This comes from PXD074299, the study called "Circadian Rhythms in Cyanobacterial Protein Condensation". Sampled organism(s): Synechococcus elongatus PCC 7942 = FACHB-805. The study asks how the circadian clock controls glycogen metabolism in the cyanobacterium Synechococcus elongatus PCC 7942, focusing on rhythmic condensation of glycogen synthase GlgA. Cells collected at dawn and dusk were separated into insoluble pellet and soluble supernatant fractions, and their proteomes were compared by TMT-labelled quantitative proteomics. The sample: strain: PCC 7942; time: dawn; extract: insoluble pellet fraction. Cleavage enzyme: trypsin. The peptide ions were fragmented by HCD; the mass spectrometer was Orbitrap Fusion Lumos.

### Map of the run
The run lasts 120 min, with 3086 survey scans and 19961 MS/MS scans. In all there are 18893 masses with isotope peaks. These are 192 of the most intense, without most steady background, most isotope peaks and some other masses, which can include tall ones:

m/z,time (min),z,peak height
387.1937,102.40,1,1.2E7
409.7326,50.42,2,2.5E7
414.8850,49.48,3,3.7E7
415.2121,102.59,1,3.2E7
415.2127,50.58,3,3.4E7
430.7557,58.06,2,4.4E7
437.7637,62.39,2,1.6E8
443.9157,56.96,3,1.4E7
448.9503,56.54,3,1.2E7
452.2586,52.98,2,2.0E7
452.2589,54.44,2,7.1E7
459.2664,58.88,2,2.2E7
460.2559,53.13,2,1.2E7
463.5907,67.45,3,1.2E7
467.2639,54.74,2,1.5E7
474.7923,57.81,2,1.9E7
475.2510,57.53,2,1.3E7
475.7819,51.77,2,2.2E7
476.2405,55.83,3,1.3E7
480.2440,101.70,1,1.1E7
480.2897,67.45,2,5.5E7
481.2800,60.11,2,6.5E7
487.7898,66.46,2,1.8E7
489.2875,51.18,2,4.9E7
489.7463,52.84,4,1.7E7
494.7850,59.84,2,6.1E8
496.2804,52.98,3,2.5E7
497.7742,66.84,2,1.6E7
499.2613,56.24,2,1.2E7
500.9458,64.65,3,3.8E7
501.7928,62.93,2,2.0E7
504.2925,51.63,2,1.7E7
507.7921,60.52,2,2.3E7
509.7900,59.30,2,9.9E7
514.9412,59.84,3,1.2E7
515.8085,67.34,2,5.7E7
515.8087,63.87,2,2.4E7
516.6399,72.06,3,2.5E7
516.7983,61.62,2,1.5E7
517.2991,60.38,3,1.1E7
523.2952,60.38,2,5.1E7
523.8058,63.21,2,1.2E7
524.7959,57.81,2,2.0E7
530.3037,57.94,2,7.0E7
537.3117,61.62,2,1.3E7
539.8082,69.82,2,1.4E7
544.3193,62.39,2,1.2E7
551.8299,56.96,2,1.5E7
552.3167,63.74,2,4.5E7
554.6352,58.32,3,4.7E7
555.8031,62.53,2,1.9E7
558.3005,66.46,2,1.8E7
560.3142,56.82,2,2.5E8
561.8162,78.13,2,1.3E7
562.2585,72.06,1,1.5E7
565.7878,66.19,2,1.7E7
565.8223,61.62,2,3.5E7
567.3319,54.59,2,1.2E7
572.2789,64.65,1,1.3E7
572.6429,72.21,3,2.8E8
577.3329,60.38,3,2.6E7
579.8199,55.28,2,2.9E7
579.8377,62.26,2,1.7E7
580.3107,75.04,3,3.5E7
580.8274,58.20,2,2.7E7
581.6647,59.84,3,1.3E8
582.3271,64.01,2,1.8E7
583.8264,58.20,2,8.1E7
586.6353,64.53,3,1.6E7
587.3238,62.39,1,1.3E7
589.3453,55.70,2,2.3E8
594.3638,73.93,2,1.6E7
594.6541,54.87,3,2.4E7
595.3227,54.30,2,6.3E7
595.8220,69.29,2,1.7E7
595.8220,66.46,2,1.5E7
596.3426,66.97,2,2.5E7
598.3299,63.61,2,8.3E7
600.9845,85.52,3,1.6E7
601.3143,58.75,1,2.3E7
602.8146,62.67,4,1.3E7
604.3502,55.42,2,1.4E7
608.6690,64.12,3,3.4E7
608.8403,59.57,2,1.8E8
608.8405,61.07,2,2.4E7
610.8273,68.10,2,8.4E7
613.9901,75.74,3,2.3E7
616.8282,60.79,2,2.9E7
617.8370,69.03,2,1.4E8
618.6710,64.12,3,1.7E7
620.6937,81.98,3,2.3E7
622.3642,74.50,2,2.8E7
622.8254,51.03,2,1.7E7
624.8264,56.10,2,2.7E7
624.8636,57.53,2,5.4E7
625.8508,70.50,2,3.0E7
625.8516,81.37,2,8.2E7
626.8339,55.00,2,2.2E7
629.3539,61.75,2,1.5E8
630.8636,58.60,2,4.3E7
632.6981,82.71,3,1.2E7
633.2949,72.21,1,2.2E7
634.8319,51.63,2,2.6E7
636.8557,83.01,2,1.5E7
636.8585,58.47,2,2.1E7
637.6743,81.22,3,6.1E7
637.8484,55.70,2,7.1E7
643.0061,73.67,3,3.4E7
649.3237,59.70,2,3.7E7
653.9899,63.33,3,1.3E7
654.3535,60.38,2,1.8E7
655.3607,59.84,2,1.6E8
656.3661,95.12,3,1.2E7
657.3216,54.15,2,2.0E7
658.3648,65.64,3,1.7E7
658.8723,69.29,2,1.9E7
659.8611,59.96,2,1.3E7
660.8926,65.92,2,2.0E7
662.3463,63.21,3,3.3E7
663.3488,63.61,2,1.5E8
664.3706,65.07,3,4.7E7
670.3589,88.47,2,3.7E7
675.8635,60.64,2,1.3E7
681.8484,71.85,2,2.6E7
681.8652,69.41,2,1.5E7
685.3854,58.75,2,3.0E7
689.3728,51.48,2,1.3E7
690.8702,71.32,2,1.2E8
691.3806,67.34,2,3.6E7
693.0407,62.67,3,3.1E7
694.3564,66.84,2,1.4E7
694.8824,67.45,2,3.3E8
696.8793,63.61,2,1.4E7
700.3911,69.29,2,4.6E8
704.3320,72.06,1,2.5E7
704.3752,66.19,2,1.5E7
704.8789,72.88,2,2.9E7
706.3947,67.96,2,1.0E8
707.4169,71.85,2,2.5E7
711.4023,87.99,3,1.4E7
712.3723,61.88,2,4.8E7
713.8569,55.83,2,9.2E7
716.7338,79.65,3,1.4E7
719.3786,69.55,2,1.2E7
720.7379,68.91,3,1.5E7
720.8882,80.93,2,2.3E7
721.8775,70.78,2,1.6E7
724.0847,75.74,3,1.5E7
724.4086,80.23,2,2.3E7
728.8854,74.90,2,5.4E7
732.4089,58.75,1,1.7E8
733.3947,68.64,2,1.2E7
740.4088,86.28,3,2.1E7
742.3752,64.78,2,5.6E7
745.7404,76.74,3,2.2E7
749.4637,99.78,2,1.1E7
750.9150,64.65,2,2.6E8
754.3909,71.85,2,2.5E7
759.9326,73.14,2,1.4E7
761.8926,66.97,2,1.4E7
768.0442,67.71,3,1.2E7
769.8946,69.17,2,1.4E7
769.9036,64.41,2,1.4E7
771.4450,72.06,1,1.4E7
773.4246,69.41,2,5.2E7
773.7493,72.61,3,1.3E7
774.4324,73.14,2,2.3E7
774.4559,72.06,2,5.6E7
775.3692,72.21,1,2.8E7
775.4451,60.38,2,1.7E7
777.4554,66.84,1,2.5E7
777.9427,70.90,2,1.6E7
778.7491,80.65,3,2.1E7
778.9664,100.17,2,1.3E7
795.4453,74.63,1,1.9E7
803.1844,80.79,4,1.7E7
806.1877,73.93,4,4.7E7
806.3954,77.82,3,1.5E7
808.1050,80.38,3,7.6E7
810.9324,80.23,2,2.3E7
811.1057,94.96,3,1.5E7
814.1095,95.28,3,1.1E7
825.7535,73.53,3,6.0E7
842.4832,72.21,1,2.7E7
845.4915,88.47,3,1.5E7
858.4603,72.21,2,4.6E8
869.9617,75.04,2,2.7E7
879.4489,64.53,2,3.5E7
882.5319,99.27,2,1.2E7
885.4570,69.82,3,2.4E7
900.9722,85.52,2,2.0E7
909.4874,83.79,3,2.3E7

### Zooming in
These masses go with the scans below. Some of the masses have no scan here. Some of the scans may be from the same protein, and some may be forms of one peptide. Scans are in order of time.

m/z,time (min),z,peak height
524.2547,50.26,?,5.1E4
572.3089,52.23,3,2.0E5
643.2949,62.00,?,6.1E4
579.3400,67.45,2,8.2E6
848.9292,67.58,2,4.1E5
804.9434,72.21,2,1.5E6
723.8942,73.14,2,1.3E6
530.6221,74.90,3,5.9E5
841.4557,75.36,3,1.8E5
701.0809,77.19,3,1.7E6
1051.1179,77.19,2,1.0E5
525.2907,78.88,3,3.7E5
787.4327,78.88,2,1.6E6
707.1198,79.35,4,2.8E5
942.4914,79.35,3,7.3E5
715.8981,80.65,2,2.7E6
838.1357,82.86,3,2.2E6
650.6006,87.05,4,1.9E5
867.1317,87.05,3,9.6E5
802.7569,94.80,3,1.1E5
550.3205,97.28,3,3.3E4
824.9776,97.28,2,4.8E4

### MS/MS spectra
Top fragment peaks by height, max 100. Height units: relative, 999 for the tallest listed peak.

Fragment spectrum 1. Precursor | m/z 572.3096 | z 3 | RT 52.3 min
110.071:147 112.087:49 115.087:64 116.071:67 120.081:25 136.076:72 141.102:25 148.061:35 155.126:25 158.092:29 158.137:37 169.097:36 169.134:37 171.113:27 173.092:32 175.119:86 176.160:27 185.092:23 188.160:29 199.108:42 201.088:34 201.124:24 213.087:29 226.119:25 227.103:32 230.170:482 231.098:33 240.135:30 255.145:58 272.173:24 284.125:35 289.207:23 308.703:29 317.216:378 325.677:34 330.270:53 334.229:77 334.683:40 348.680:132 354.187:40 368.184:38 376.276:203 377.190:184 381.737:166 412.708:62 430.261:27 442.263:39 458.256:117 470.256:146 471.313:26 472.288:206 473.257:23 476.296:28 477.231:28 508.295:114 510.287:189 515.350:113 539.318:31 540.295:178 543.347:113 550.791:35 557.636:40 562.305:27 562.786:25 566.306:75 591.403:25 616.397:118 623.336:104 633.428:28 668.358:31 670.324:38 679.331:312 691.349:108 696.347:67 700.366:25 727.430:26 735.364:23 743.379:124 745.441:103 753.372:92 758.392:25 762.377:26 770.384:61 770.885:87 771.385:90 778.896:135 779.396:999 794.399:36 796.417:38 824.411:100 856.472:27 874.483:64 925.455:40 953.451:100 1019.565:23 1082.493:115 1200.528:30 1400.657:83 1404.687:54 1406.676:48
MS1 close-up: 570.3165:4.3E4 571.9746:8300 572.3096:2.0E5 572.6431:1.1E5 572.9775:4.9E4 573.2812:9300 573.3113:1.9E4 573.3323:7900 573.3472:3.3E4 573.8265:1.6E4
Best hit: [TMT6plex]-SH[Oxidation]PEGAEETRK[TMT6plex]
Match probability: 60%
Peaks accounted for:
230.170  whole tag
317.216  y3++
376.276  y1
510.287  y7++
377.190  b5++
381.737  y4++
110.071  immonium H
470.256  b2
348.680  b4++
616.397  y3-NH3
1082.493  b8
515.350  y2-NH3
691.349  y10-NH3++
623.336  y9++
745.441  y4-NH3
953.451  b7
824.411  b6
753.372  b5
566.306  prec-H2O+++
696.347  b4
874.483  y5-NH3
412.708  b6++
112.087  immonium R-NH3
925.455  a7
442.263  a2
796.417  a6
368.184  b5-H2O++
670.324  b10++
284.125  int(PEG)
539.318  a3
668.358  a4
308.703  y3-NH3++
633.428  y3
477.231  b7++
1019.565  y7
735.364  b5-H2O
289.207  a1

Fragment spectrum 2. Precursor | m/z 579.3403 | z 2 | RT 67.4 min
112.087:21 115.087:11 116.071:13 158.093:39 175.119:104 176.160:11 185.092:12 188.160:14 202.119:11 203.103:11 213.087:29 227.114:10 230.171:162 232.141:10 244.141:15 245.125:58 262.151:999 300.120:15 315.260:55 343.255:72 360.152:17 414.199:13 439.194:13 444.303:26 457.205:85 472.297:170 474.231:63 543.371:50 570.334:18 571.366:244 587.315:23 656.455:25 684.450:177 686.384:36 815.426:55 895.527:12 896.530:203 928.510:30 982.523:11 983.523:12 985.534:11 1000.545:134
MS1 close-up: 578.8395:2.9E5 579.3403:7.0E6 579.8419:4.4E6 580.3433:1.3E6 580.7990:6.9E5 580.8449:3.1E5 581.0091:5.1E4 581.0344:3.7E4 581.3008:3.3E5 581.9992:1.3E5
Best hit: [TMT6plex]-LEVIPDSR
Match probability: 99%
Peaks accounted for:
262.151  y2
571.366  b3
896.530  b6
684.450  b4
472.297  b2
230.171  whole tag
175.119  y1
457.205  y4-NH3
343.255  b1
474.231  y4
245.125  y2-NH3
315.260  a1
815.426  y7
543.371  a3
158.093  y1-NH3
686.384  y6
213.087  int(PD)
444.303  a2
656.455  a4
587.315  y5
112.087  immonium R-NH3
570.334  prec-H2O++
360.152  y3-NH3
244.141  y2-H2O
300.120  int(PDS)
185.092  int(PD-CO)

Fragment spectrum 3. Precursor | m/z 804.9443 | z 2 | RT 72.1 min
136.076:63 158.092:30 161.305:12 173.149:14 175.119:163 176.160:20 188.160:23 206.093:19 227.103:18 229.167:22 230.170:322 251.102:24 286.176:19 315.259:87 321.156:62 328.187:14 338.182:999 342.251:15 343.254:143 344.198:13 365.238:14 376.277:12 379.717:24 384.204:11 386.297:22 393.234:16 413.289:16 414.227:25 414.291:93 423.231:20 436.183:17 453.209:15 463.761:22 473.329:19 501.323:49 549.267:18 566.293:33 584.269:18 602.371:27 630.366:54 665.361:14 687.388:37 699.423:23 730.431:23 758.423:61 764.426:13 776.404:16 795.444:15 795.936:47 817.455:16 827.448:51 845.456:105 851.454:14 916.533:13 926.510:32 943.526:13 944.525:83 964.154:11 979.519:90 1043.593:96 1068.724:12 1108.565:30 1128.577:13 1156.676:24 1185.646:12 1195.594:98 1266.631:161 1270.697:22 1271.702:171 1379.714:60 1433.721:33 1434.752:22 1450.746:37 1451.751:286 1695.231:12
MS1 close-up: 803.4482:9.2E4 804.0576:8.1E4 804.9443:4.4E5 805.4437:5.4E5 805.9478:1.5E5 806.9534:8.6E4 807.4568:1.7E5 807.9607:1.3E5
Best hit: [TMT6plex]-LASEGASVVIDYR
Match probability: 99%
Peaks accounted for:
338.182  y2
230.170  whole tag
1271.702  b11
175.119  y1
1266.631  y12
343.254  b1
845.456  b7
1195.594  y11
1043.593  b9
414.291  b2
979.519  y9
315.259  a1
944.525  b8
136.076  immonium Y
321.156  y2-NH3
758.423  b6
630.366  b4
827.448  b7-H2O
501.323  b3
795.936  prec-H2O++
687.388  b5
566.293  y4
926.510  b8-H2O
1108.565  y10
158.092  y1-NH3
602.371  a4
1156.676  b10
730.431  a6
386.297  a2
286.176  int(SVV)
473.329  a3
549.267  y4-NH3
436.183  y3-NH3
817.455  a7
453.209  y3
328.187  int(VID)
851.454  y7
665.361  y5
764.426  y6
916.533  a8

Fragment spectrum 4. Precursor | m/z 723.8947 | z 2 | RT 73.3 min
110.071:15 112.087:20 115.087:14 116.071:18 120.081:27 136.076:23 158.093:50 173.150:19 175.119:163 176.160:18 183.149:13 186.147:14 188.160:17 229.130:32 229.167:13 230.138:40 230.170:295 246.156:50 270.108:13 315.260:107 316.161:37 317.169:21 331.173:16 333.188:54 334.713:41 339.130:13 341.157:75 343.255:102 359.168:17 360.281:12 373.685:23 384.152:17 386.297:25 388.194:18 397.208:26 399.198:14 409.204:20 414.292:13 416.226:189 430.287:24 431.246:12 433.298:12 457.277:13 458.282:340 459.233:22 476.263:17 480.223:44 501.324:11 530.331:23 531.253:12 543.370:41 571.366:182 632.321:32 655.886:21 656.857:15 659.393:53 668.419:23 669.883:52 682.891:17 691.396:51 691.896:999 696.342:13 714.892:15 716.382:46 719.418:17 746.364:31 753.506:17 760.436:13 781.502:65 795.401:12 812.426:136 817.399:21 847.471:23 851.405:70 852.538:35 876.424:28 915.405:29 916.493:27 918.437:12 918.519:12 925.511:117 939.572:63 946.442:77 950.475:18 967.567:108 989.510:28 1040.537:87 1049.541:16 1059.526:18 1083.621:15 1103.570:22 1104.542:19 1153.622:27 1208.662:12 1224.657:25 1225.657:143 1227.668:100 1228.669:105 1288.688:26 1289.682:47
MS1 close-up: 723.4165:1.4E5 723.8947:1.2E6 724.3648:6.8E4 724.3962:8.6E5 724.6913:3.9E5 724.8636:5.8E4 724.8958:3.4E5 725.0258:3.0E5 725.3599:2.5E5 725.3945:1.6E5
Best hit: [TMT6plex]-IDLPLADM[Oxidation]SAR
Match probability: 99%
Peaks accounted for:
691.896  prec-CH4SO++
458.282  b2
230.170  whole tag
416.226  y4-CH4SO
571.366  b3
175.119  y1
812.426  y8-CH4SO
925.511  y9-CH4SO
967.567  b7
315.260  a1
343.255  b1
1040.537  y10-CH4SO
781.502  b5
939.572  a7
333.188  y3
246.156  y2
158.093  y1-NH3
480.223  y4
543.370  a3
316.161  y3-NH3
852.538  b6
229.130  y2-NH3
989.510  y9
876.424  y8
397.208  int(PLAD)
430.287  a2
668.419  b4
112.087  immonium R-NH3
1104.542  y10
753.506  a5
714.892  prec-H2O++
1208.662  b10-CH4SO
531.253  y5-CH4SO
Likely also present: [TMT6plex]-SNSNNAEIVVPYDM[Oxidation]FAR (3+), giving b2 431.246, b4 632.321, b5 746.364, b6 817.399, y7 915.405, b7 946.442, b8 1059.526

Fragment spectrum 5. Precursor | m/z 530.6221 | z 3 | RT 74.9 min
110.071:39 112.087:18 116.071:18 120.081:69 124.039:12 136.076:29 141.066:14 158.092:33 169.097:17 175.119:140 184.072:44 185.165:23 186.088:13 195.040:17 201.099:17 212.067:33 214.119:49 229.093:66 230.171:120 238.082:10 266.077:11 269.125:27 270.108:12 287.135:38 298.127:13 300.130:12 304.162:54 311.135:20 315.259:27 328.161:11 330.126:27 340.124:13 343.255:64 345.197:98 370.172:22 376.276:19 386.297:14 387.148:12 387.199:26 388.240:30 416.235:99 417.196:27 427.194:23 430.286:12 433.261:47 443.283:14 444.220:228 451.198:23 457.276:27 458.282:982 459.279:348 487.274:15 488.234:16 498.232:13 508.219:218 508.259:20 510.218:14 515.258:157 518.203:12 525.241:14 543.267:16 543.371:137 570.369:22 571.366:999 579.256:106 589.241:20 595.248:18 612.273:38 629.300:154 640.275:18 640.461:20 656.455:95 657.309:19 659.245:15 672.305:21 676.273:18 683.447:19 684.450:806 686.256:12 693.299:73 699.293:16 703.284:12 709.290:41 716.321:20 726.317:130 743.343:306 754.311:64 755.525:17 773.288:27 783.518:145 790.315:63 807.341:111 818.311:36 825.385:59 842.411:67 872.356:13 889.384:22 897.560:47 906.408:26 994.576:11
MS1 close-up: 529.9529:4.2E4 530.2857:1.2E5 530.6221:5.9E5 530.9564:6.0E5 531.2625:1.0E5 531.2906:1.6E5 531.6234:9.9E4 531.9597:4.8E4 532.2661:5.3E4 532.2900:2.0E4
Best hit: [TMT6plex]-LDILVNNAGM[Oxidation]ER
Match probability: 99%
Peaks accounted for:
571.366  b3
458.282  b2
684.450  b4
459.279  b2 13C
743.343  y7-CH4SO
444.220  y4-CH4SO
508.219  y4
515.258  y5-CH4SO
629.300  y6-CH4SO
783.518  b5
175.119  y1
543.371  a3
230.171  whole tag
807.341  y7
579.256  y5
656.455  a4
693.299  y6
842.411  y8-CH4SO
229.093  int(NN)
343.255  b1
790.315  y7-NH3
304.162  y2
214.119  int(VN)
897.560  b6
287.135  y2-NH3
158.092  y1-NH3
315.259  a1
387.199  y3-CH4SO
906.408  y8
451.198  y3
889.384  y8-NH3
676.273  y6-NH3
112.087  immonium R-NH3
201.099  int(NN-CO)
755.525  a5
186.088  int(NA)
430.286  a2
300.130  int(NNA)
328.161  int(VNN)
994.576  b7-NH3

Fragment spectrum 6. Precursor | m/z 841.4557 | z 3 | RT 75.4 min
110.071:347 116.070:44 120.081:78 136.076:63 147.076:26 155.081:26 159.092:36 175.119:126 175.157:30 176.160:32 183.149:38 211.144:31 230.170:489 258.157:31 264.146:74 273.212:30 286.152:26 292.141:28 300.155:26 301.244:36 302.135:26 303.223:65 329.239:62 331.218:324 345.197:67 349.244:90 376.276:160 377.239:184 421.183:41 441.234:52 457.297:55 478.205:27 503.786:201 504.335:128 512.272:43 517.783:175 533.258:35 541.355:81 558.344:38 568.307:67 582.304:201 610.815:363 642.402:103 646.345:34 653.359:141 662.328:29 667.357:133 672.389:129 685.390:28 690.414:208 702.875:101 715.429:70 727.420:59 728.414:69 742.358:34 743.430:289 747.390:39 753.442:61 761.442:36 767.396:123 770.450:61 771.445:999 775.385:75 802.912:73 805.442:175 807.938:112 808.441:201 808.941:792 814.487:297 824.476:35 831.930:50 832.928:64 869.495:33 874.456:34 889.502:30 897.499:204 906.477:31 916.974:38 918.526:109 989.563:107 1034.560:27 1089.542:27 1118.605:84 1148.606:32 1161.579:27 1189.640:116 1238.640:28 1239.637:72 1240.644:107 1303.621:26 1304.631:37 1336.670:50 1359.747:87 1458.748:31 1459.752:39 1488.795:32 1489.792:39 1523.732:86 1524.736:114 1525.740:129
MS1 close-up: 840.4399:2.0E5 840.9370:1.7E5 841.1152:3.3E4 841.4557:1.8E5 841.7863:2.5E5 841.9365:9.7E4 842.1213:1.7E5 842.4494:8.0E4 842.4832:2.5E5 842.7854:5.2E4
Best hit: [TMT6plex]-VQTNAPGHEGLAEALDWQK[TMT6plex]
Match probability: 99%
Peaks accounted for:
230.170  whole tag
610.815  b10++
110.071  immonium H
743.430  b5
690.414  y3
897.499  b7
582.304  b9++
805.442  y4
517.783  b8++
376.276  y1
667.357  b11++
672.389  b4
504.335  y2
767.396  b13++
1189.640  y8
918.526  y5
989.563  y6
702.875  b12++
1359.747  y10
1118.605  y7
802.912  b14++
715.429  a5
832.928  y13-H2O++
329.239  b1
457.297  b2
421.183  int(PGHE)
1489.792  y11 13C
558.344  b3
916.974  b16++
301.244  a1
159.092  immonium W
869.495  a7
1488.795  y11
292.141  int(PGH)
478.205  int(PGHEG)
1034.560  b8
300.155  int(EGL)

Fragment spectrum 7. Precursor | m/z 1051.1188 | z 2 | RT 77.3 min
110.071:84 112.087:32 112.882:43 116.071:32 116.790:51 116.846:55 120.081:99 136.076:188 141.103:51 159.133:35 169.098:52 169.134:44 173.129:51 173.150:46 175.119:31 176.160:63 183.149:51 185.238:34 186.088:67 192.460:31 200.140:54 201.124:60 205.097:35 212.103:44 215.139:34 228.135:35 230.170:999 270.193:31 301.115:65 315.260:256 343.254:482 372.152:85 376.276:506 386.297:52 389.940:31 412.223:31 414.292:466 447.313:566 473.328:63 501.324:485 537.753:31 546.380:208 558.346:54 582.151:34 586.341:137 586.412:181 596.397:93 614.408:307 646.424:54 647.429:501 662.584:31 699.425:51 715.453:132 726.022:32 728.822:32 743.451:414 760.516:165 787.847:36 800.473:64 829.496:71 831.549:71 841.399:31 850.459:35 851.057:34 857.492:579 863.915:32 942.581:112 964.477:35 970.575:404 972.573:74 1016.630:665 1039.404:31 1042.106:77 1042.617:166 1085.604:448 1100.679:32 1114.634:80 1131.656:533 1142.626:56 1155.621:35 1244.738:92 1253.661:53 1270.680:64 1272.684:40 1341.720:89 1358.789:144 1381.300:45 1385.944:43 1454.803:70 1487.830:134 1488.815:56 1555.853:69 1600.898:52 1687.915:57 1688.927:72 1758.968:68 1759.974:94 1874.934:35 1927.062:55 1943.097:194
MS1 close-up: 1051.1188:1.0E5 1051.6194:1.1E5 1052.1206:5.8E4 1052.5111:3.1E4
Best hit: [TMT6plex]-LASIENIN[Deamidated]GQAITVAK[TMT6plex]
Match probability: 99%
Peaks accounted for:
230.170  whole tag
1016.630  y8
857.492  b6
447.313  y2
1131.656  y9
376.276  y1
647.429  y4
501.324  b3
343.254  b1
414.292  b2
1085.604  b8
743.451  b5
970.575  b7
614.408  b4
315.260  a1
546.380  y3
586.412  a4
1042.617  prec-H2O++ 13C
760.516  y5
1358.789  y11
1487.830  y12
715.453  a5
942.581  y7-NH3
1759.974  y15 13C
596.397  b4-H2O
1244.738  y10
1341.720  b11
372.152  int(N[Deamidated]GQA)
1114.634  y9-NH3
1042.106  prec-H2O++
831.549  y6
829.496  a6
1454.803  b12
1555.853  b13
1758.968  y15
186.088  int(GQ)
301.115  int(N[Deamidated]GQ)
1270.680  b10
473.328  a3
201.124  int(SI)
1142.626  b9
1488.815  y12 13C
200.140  int(NI-CO)
1253.661  b10-NH3
1600.898  y13
386.297  a2
173.129  int(SI-CO)
228.135  int(NI)
215.139  int(IT)

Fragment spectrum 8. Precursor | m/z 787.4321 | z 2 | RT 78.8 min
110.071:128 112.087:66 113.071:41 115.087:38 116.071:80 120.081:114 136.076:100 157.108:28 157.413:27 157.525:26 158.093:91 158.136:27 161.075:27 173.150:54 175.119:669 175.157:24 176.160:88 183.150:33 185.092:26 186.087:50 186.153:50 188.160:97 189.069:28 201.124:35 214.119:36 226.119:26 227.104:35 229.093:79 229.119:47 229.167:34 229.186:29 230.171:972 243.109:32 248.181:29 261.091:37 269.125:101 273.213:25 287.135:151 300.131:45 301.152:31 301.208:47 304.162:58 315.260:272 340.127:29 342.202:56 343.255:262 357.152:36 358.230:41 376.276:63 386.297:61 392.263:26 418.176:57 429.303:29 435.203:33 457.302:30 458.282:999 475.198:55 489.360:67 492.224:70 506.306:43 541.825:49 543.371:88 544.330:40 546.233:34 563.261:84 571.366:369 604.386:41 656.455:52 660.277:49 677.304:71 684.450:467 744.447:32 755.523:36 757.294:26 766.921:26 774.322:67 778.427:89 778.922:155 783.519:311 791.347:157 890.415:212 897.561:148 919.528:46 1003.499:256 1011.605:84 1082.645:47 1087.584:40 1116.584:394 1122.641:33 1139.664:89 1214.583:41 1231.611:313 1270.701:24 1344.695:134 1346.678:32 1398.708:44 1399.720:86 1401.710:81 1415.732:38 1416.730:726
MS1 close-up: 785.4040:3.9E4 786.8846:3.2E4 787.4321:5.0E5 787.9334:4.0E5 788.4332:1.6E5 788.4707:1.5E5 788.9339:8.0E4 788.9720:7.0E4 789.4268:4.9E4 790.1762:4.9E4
Against scan 5, this peptide measures about 15.99 Da lighter. The peaks in common include scan 5's b1, b2, b3, b4, b5, b6, y1 and y2. Moved by the same mass: that scan's y3 to 435.203, y4 to 492.224, y5 to 563.261, y6 to 677.304, y7 to 791.347.
Best hit: [TMT6plex]-LDILVNNAGMER
Match probability: 99%
Peaks accounted for:
458.282  b2
230.171  whole tag
175.119  y1
684.450  b4
1116.584  y10
571.366  b3
1231.611  y11
783.519  b5
315.260  a1
343.255  b1
1003.499  y9
890.415  y8
791.347  y7
778.922  prec-NH3++
287.135  y2-NH3
897.561  b6
158.093  y1-NH3
778.427  prec-H2O++
1139.664  b9
543.371  a3
1011.605  b7
563.261  y5
229.093  int(NN)
677.304  y6
492.224  y4
774.322  y7-NH3
112.087  immonium R-NH3
304.162  y2
418.176  y3-NH3
342.202  int(DIL)
475.198  y4-NH3
656.455  a4
186.087  int(NA)
660.277  y6-NH3
229.119  int(DI)
1082.645  b8
300.131  int(NNA)
1214.583  y11-NH3
261.091  int(ME)
214.119  int(VN)
357.152  int(NNAG)
755.523  a5
201.124  int(DI-CO)
546.233  y5-NH3
1122.641  b9-NH3
435.203  y3
243.109  int(NAG)
157.108  y1-H2O
189.069  int(GM)
161.075  int(GM-CO)
1270.701  b10

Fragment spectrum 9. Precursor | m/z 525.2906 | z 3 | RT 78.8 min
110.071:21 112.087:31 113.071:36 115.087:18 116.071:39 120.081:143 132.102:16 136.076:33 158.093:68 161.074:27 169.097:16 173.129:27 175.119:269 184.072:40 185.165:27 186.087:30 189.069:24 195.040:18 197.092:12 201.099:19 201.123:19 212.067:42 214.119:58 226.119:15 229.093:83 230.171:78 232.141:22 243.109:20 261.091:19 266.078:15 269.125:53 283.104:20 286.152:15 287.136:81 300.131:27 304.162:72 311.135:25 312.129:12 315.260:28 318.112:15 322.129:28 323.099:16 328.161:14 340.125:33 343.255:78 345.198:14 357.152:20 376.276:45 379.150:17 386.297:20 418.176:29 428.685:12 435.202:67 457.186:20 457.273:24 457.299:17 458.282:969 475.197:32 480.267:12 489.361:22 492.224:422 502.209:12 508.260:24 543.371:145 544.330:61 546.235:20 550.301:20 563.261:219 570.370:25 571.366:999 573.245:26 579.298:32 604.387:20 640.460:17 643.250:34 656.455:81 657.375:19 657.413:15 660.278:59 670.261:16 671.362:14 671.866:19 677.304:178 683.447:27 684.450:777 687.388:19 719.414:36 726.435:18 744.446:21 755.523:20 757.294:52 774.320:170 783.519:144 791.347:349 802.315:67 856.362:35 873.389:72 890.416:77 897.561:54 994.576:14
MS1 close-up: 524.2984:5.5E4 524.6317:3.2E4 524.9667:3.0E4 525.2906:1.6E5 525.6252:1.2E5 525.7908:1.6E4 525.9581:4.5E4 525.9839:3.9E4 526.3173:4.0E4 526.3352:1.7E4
Same neutral mass as scan 8, at another charge and at about the same time. Shared peaks include that scan's y1, y2, y3, y4, y5, y6, y7 and y8.
Best hit: [TMT6plex]-LDILVNNAGMER
Match probability: 99%
Peaks accounted for:
571.366  b3
458.282  b2
684.450  b4
492.224  y4
791.347  y7
175.119  y1
563.261  y5
677.304  y6
774.320  y7-NH3
543.371  a3
783.519  b5
229.093  int(NN)
287.136  y2-NH3
656.455  a4
230.171  whole tag
343.255  b1
890.416  y8
304.162  y2
873.389  y8-NH3
158.093  y1-NH3
435.202  y3
660.278  y6-NH3
214.119  int(VN)
897.561  b6
475.197  y4-NH3
112.087  immonium R-NH3
186.087  int(NA)
418.176  y3-NH3
315.260  a1
300.131  int(NNA)
161.074  int(GM-CO)
189.069  int(GM)
755.523  a5
546.235  y5-NH3
243.109  int(NAG)
357.152  int(NNAG)
201.099  int(NN-CO)
261.091  int(ME)
318.112  int(GME)
286.152  y2-H2O
994.576  b7-NH3
328.161  int(VNN)

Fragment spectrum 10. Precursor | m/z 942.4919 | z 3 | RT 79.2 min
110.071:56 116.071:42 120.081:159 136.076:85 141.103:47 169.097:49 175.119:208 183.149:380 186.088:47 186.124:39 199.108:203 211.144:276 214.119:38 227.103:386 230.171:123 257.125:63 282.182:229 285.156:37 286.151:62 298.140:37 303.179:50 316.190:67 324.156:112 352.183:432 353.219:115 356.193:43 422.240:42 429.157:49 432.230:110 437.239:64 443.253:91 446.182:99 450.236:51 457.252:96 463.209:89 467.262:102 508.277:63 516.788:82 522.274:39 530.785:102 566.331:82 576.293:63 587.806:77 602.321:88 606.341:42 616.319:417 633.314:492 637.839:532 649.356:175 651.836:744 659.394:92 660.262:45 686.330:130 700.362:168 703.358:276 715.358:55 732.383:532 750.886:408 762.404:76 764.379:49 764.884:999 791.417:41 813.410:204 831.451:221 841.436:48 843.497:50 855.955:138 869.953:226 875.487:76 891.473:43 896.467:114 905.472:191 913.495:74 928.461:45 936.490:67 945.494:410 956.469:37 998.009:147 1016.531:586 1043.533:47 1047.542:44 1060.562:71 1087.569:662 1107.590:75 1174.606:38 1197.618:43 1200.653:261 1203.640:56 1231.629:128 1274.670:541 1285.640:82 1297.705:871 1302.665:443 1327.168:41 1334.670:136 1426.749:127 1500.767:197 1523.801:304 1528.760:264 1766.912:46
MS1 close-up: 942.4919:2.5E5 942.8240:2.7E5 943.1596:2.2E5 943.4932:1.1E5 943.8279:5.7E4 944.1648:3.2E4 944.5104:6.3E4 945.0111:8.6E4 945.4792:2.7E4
Best hit: [TMT6plex]-SDRDPLFGGGAPEPLAANVVGLC[Carbamidomethyl]QR
Match probability: 99%
Peaks accounted for:
764.884  b13++
1297.705  y12
651.836  b11++
1087.569  y10
1016.531  y9
1274.670  a11
732.383  y6
633.314  y5
1302.665  b11
352.183  b4++
616.319  b10++
945.494  y8
227.103  int(PE)
183.149  int(PL-CO)
1523.801  y14
211.144  int(PL)
703.358  b4
1528.760  b13
1200.653  y11
282.182  int(PLA)
869.953  b15++
831.451  y7
175.119  y1
813.410  b14++
199.108  int(PE-CO)
1500.767  a13
905.472  b16++
649.356  y12++
700.362  b12++
120.081  immonium F
998.009  b18++
686.330  b4-NH3
1231.629  b10
1426.749  y13
230.171  whole tag
353.219  int(PLAA)
896.467  b6-NH3
324.156  int(PEP)
432.230  b2
530.785  b7++
467.262  int(PLAAN)
446.182  y3-NH3
457.252  b6++
463.209  y3
566.331  int(PLAANV)
1285.640  b11-NH3
587.806  b9++
762.404  y14++
913.495  b6
1060.562  b7
936.490  prec-H2O+++
437.239  int(PEPL)
508.277  int(PEPLA)
576.293  y4
257.125  int(AAN)
286.151  y2-NH3
1203.640  a10
715.358  y6-NH3
303.179  y2
169.097  int(AP)
141.103  int(AP-CO)
186.088  int(AN)
1043.533  b7-NH3
928.461  y8-NH3
1047.542  b19++
1197.618  y23++
356.193  int(AANV)
186.124  int(NV-CO)
522.274  b7-NH3++
214.119  int(NV)
1174.606  b9
285.156  int(ANV)
298.140  int(APE)

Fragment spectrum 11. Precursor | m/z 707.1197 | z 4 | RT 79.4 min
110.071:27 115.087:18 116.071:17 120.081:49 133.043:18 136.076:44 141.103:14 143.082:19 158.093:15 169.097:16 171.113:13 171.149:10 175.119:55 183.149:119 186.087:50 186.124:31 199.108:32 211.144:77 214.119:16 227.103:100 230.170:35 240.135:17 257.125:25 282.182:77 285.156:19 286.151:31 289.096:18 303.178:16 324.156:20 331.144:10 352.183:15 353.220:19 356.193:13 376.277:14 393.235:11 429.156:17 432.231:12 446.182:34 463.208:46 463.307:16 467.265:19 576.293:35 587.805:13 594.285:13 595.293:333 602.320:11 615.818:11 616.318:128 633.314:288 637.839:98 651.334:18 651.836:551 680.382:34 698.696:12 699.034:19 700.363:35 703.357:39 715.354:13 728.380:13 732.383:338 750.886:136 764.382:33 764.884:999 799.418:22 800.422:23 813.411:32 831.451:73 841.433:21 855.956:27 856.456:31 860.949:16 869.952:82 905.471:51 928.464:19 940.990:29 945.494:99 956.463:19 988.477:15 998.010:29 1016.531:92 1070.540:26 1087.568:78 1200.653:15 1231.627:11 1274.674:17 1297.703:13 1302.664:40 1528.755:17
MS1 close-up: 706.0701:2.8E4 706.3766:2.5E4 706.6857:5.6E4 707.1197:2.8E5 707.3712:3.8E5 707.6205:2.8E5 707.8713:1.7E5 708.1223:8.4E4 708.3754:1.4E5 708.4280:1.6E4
Same neutral mass as scan 10, at another charge and at about the same time. Recurring here: scan 10's y5, y6, y7, y8, y9, y10, y11 and y12.
Best hit: [TMT6plex]-SDRDPLFGGGAPEPLAANVVGLC[Carbamidomethyl]QR
Match probability: 99%
Peaks accounted for:
764.884  b13++
651.836  b11++
732.383  y6
633.314  y5
616.318  b10++
183.149  int(PL-CO)
227.103  int(PE)
945.494  y8
1016.531  y9
869.952  b15++
1087.568  y10
282.182  int(PLA)
211.144  int(PL)
831.451  y7
175.119  y1
905.471  b16++
186.087  int(AN)
120.081  immonium F
463.208  y3
1302.664  b11
703.357  b4
576.293  y4
700.363  b12++
230.170  whole tag
446.182  y3-NH3
199.108  int(PE-CO)
813.411  b14++
286.151  y2-NH3
186.124  int(NV-CO)
998.010  b18++
940.990  b17++
1070.540  y10-NH3
257.125  int(AAN)
324.156  int(PEP)
143.082  int(AA)
353.220  int(PLAA)
928.464  y8-NH3
467.265  int(PLAAN)
285.156  int(ANV)
133.043  immonium C(cam)
289.096  int(C[Carbamidomethyl]Q)
115.087  int(AA-CO)
1274.674  a11
1528.755  b13
303.178  y2
860.949  b15-H2O++
214.119  int(NV)
169.097  int(AP)
1200.653  y11
158.093  y1-NH3
352.183  b4++
141.103  int(AP-CO)
587.805  b9++
1297.703  y12
356.193  int(AANV)
715.354  y6-NH3
171.113  int(GL)
432.231  b2
1231.627  b10
331.144  int(GLC[Carbamidomethyl])

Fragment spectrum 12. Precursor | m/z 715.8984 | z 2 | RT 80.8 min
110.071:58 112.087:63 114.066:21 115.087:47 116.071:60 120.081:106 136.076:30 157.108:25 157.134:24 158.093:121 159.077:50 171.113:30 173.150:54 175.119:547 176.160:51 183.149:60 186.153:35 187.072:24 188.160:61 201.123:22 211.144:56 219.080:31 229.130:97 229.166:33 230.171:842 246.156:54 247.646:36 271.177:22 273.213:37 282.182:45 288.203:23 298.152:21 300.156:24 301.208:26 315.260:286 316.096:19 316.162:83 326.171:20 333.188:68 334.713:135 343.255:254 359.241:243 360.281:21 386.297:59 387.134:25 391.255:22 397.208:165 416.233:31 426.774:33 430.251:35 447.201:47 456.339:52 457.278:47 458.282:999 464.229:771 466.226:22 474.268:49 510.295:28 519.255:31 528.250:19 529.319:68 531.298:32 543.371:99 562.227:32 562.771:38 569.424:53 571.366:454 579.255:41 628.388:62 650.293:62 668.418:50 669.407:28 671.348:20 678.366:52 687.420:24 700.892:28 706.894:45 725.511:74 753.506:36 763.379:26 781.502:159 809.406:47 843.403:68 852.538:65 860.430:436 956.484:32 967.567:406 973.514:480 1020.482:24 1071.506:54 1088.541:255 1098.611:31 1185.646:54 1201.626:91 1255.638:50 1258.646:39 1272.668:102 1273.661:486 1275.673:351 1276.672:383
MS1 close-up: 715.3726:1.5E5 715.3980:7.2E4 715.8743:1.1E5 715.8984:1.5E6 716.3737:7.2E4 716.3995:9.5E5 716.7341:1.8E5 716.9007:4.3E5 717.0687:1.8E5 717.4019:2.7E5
Against scan 4, the neutral mass is about 15.99 Da lighter. Shared peaks include that scan's b3, b4, b5, b6, b7, y1, y2 and y3. Moved by the same mass: that scan's y4 to 464.229, y8 to 860.430, y9 to 973.514, y10 to 1088.541.
Best hit: [TMT6plex]-IDLPLADMSAR
Match probability: 99%
Peaks accounted for:
458.282  b2
230.171  whole tag
464.229  y4
175.119  y1
973.514  y9
571.366  b3
860.430  y8
967.567  b7
315.260  a1
1088.541  y10
343.255  b1
397.208  int(PLAD)
781.502  b5
158.093  y1-NH3
543.371  a3
229.130  y2-NH3
316.162  y3-NH3
843.403  y8-NH3
333.188  y3
852.538  b6
112.087  immonium R-NH3
650.293  y6
183.149  int(LP-CO)
211.144  int(LP)
1071.506  y10-NH3
246.156  y2
1185.646  b9
159.077  int(SA)
668.418  b4
447.201  y4-NH3
706.894  prec-H2O++
282.182  int(PLA)
579.255  y5
753.506  a5
956.484  y9-NH3
562.227  y5-NH3
1098.611  b8
219.080  int(MS)
763.379  y7
157.108  y1-H2O
300.156  int(LAD)
187.072  int(AD)
326.171  int(DLP)
528.250  int(PLADM)

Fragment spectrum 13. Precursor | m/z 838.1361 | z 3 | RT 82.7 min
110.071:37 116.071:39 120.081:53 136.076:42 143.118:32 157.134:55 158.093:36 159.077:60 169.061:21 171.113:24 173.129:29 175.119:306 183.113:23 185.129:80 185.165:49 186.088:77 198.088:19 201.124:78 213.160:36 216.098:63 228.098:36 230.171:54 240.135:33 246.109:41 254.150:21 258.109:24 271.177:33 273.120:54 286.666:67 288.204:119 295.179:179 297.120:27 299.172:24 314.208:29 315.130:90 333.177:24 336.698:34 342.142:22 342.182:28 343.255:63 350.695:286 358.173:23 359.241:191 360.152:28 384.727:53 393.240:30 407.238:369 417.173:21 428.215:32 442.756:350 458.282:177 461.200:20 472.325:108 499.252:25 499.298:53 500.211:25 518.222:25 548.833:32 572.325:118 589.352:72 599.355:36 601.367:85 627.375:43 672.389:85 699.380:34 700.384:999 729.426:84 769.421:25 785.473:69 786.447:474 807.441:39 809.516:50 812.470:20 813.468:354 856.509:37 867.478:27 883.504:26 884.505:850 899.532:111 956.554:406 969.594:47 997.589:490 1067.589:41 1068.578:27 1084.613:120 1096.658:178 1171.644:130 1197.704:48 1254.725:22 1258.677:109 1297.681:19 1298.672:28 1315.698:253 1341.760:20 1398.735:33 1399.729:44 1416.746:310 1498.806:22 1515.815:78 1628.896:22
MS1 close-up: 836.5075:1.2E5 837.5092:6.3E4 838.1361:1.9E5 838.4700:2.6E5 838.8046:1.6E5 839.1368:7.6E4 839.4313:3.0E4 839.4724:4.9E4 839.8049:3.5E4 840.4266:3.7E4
Best hit: [TMT6plex]-LDNQIALVTGSSQGIGQEIAIR
Match probability: 99%
Peaks accounted for:
700.384  b4
884.505  b6
997.589  b7
786.447  y7
956.554  y9
813.468  b5
1416.746  y14
175.119  y1
1315.698  y13
359.241  y3
1096.658  b8
458.282  b2
1171.644  y11
1084.613  y10
288.204  y2
572.325  b3
899.532  y8
1258.677  y12
472.325  y4
315.130  int(GQE)
601.367  y5
672.389  a4
729.426  y6
185.129  int(IA)
201.124  int(VT)
1515.815  y15
186.088  int(QG)
785.473  a5
343.255  b1
216.098  int(SQ)
159.077  int(TG)
157.134  int(IA-CO)
230.171  whole tag
273.120  int(SQG)
384.727  y7-H2O++
185.165  int(LV-CO)
1197.704  b9
969.594  a7
1399.729  y14-NH3
246.109  int(TGS)
1067.589  y10-NH3
856.509  a6
228.098  int(TGS-H2O)
158.093  y1-NH3
213.160  int(LV)
271.177  y2-NH3
1398.735  y14-H2O
143.118  int(GI-CO)
428.215  int(IGQE)
314.208  int(LVT)
173.129  int(VT-CO)
1298.672  y13-NH3
360.152  int(GSSQ)
1068.578  y10-NH3 13C
297.120  int(GQE-H2O)
867.478  b6-NH3
769.421  y7-NH3
258.109  int(QE)
299.172  int(QGI)
171.113  int(GI)
183.113  int(VT-H2O)
1628.896  y16
1254.725  b10
1341.760  b11
1297.681  y13-H2O
198.088  int(SQ-H2O)

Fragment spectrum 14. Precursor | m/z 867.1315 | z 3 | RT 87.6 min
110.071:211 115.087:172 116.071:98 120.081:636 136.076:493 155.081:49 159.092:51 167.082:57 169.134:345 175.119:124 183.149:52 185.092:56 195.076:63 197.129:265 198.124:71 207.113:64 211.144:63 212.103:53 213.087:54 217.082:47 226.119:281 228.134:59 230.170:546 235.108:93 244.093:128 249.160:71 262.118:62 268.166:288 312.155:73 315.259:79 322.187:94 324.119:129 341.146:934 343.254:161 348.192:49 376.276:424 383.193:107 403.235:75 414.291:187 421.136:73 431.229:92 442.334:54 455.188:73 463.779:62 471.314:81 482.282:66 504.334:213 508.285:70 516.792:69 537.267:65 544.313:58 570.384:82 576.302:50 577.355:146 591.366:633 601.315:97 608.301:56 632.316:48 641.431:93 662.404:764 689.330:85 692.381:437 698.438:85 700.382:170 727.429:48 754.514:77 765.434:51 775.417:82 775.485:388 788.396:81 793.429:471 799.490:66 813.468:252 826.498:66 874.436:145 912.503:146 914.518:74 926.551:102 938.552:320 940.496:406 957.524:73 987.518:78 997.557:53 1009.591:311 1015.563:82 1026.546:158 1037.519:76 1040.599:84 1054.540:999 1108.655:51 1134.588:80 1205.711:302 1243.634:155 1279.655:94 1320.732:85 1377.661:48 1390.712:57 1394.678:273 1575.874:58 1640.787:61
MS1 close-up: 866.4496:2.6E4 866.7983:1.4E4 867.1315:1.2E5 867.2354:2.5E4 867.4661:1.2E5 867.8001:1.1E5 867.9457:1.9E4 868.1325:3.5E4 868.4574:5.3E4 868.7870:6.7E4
Best hit: [TMT6plex]-LAYDTFNPQDPVAYLASQK[TMT6plex]
Match probability: 99%
Peaks accounted for:
1054.540  b7
341.146  int(PQD)
662.404  y4
120.081  immonium F
591.366  y3
230.170  whole tag
136.076  immonium Y
793.429  b5
692.381  b4
376.276  y1
940.496  b6
775.485  y5
169.134  int(PV-CO)
938.552  y6
1009.591  y7
1205.711  y9
268.166  int(PVA)
226.119  int(PQ)
1394.678  b10
197.129  int(PV)
504.334  y2
414.291  b2
343.254  b1
1026.546  a7
577.355  b3
912.503  a6
244.093  int(QD)
383.193  int(DPVA)
1279.655  b9
235.108  int(AY)
431.229  int(PVAY)
1320.732  y10
775.417  b5-H2O
315.259  a1
1037.519  b7-NH3
312.155  int(DPV)
455.188  int(NPQD)
198.124  int(PQ-CO)
537.267  int(PQDPV)
207.113  int(AY-CO)
262.118  int(FN)
544.313  int(PVAYL)
608.301  int(PQDPVA)
185.092  int(DP-CO)
213.087  int(DP)
212.103  int(NP)
1108.655  y8
765.434  a5
348.192  int(AYL)
1377.661  b10-NH3
217.082  int(DT)
Likely also present: [TMT6plex]-IQVQTDTLSSYFISNAEQGIR (3+), giving y1 175.119, b2 471.314, b3 570.384, b4 698.438, b5 799.490, y8 874.436, b6 914.518, y9 987.518, b7 1015.563, y10 1134.588

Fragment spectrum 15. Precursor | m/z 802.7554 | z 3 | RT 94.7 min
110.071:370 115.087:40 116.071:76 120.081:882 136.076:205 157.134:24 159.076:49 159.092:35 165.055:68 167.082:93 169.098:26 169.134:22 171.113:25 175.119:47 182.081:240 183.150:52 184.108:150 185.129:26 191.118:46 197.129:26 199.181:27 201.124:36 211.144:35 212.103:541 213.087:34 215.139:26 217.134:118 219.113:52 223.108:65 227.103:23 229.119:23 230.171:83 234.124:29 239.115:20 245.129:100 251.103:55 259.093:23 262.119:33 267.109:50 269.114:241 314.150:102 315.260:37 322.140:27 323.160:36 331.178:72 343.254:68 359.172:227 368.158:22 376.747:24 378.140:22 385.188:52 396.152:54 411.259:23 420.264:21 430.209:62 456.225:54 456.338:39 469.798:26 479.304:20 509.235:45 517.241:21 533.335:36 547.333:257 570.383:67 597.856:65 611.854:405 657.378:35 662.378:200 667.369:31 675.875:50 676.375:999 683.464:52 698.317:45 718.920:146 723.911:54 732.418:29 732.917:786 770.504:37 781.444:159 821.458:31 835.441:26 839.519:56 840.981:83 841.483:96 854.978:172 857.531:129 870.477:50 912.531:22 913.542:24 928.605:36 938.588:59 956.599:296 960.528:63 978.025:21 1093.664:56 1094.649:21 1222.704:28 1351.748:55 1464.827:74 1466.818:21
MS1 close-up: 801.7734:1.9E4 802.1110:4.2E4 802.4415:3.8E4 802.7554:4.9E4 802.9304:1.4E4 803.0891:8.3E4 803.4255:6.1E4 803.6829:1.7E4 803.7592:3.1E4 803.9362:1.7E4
Best hit: [TMT6plex]-IINISSVHEELPFPNFASY
Match probability: 99%
Peaks accounted for:
676.375  b10++
120.081  immonium F
732.917  b11++
212.103  int(PN)
611.854  b9++
110.071  immonium H
956.599  b7
547.333  b8++
269.114  y2
182.081  y1
359.172  int(FPN)
136.076  immonium Y
854.978  b13++
781.444  b12++
184.108  int(PN-CO)
857.531  b6
217.134  int(PF-CO)
245.129  int(PF)
230.171  whole tag
1464.827  b11
343.254  b1
570.383  b3
960.528  b15++
430.209  int(PNFA)
938.588  b7-H2O
1093.664  b8
839.519  b6-H2O
1351.748  b10
251.103  y2-H2O
723.911  b11-H2O++
396.152  int(HEE)
456.225  int(PFPN)
683.464  b4
183.150  int(LP-CO)
219.113  int(FA)
267.109  int(HE)
159.076  int(AS)
191.118  int(FA-CO)
509.235  int(HEEL)
698.317  y6
456.338  b2
315.260  a1
770.504  b5
201.124  int(IS)
928.605  a7
211.144  int(LP)
262.119  int(NF)
667.369  b10-H2O++
234.124  int(NF-CO)
1222.704  b9
322.140  y3-H2O
259.093  int(EE)
378.140  int(HEE-H2O)
517.241  int(PNFAS)
239.115  int(HE-CO)

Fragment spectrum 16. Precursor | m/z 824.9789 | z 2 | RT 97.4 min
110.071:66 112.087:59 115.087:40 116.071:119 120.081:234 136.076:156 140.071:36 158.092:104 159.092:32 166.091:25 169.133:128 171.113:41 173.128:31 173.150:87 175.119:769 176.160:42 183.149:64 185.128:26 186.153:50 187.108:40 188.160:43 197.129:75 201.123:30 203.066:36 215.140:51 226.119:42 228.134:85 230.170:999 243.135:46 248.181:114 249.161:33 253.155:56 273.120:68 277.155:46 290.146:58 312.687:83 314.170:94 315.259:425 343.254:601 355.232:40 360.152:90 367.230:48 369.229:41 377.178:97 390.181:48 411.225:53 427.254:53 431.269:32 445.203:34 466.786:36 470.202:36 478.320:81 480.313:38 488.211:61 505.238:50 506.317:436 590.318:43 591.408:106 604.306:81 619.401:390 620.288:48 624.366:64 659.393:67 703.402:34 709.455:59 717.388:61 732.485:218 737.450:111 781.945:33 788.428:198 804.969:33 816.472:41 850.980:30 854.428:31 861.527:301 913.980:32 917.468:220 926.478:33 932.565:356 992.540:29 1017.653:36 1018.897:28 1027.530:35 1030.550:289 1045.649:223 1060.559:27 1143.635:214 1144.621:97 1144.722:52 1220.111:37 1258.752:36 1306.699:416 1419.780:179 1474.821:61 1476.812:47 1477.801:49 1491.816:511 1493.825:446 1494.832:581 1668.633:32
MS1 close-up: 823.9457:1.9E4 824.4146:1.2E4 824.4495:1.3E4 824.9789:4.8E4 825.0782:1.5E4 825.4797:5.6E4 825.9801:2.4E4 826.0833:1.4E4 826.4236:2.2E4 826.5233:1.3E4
Best hit: [TMT6plex]-LYLLEAIVQSDR
Match probability: 99%
Peaks accounted for:
230.170  whole tag
175.119  y1
343.254  b1
506.317  b2
315.259  a1
1306.699  y11
619.401  b3
932.565  b6
861.527  b5
1030.550  y9
1045.649  b7
917.468  y8
732.485  b4
1143.635  y10
788.428  y7
136.076  immonium Y
591.408  a3
158.092  y1-NH3
377.178  y3
1144.621  y10 13C
314.170  int(LEA)
360.152  y3-NH3
228.134  int(VQ)
478.320  a2
604.306  y5
273.120  y2-NH3
488.211  y4-NH3
1474.821  b11
717.388  y6
112.087  immonium R-NH3
290.146  y2
427.254  int(LLEA)
1144.722  b8
215.140  int(LE-CO)
505.238  y4
277.155  int(YL)
243.135  int(LE)
203.066  int(SD)
1017.653  a7
249.161  int(YL-CO)
185.128  int(AI)

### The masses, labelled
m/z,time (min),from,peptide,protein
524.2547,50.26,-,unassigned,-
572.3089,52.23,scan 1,[TMT6plex]-SH[Oxidation]PEGAEETRK[TMT6plex] (uncertain),"dhg2, if the peptide is right"
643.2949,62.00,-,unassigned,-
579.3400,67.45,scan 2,[TMT6plex]-LEVIPDSR,thiG
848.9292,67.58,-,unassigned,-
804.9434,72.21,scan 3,[TMT6plex]-LASEGASVVIDYR,dhg2
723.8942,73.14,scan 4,[TMT6plex]-IDLPLADM[Oxidation]SAR,Phosphoglucomutase (Q31NS1)
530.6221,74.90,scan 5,[TMT6plex]-LDILVNNAGM[Oxidation]ER,dhg2
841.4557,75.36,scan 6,[TMT6plex]-VQTNAPGHEGLAEALDWQK[TMT6plex],thiG
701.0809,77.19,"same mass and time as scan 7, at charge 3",[TMT6plex]-LASIENIN[Deamidated]GQAITVAK[TMT6plex],ABC-type nitrate/sulfonate/bicarbonate transport systems periplasmic components-like (Q31LD2)
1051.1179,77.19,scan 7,[TMT6plex]-LASIENIN[Deamidated]GQAITVAK[TMT6plex],ABC-type nitrate/sulfonate/bicarbonate transport systems periplasmic components-like (Q31LD2)
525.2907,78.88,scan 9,[TMT6plex]-LDILVNNAGMER,dhg2
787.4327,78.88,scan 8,[TMT6plex]-LDILVNNAGMER,dhg2
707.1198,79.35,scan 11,[TMT6plex]-SDRDPLFGGGAPEPLAANVVGLC[Carbamidomethyl]QR,Phosphoglucomutase (Q31NS1)
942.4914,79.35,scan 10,[TMT6plex]-SDRDPLFGGGAPEPLAANVVGLC[Carbamidomethyl]QR,Phosphoglucomutase (Q31NS1)
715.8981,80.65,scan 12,[TMT6plex]-IDLPLADMSAR,Phosphoglucomutase (Q31NS1)
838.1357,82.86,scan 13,[TMT6plex]-LDNQIALVTGSSQGIGQEIAIR,dhg2
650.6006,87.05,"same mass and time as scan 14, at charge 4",[TMT6plex]-LAYDTFNPQDPVAYLASQK[TMT6plex],ABC-type nitrate/sulfonate/bicarbonate transport systems periplasmic components-like (Q31LD2)
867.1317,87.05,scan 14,[TMT6plex]-LAYDTFNPQDPVAYLASQK[TMT6plex],ABC-type nitrate/sulfonate/bicarbonate transport systems periplasmic components-like (Q31LD2)
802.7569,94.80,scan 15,[TMT6plex]-IINISSVHEELPFPNFASY,dhg2
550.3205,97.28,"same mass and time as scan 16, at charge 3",[TMT6plex]-LYLLEAIVQSDR,Phosphoglucomutase (Q31NS1)
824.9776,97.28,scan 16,[TMT6plex]-LYLLEAIVQSDR,Phosphoglucomutase (Q31NS1)

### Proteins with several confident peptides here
- Scans 2 and 6: 2 peptides of Thiazole synthase (thiG, Q31QR1). These scans cover residues 65-83 and 123-130 of its 286 residues.
- Scans 3, 5, 8, 9, 13 and 15: 4 peptides of 3-oxoacyl-(Acyl-carrier protein) reductase (dhg2, Q8KPV3). These scans cover residues 4-38, 95-106 and 149-167 of its 266 residues. Scan 1 may belong here too.
- Scans 4, 10, 11, 12 and 16: 3 peptides of Phosphoglucomutase (Synpcc7942_1268, Q31NS1). These scans cover residues 220-244, 365-376 and 398-408 of its 484 residues.
- Scans 7 and 14: 2 peptides of ABC-type nitrate/sulfonate/bicarbonate transport systems periplasmic components-like (Synpcc7942_2107, Q31LD2). These scans cover residues 245-260 and 506-524 of its 529 residues.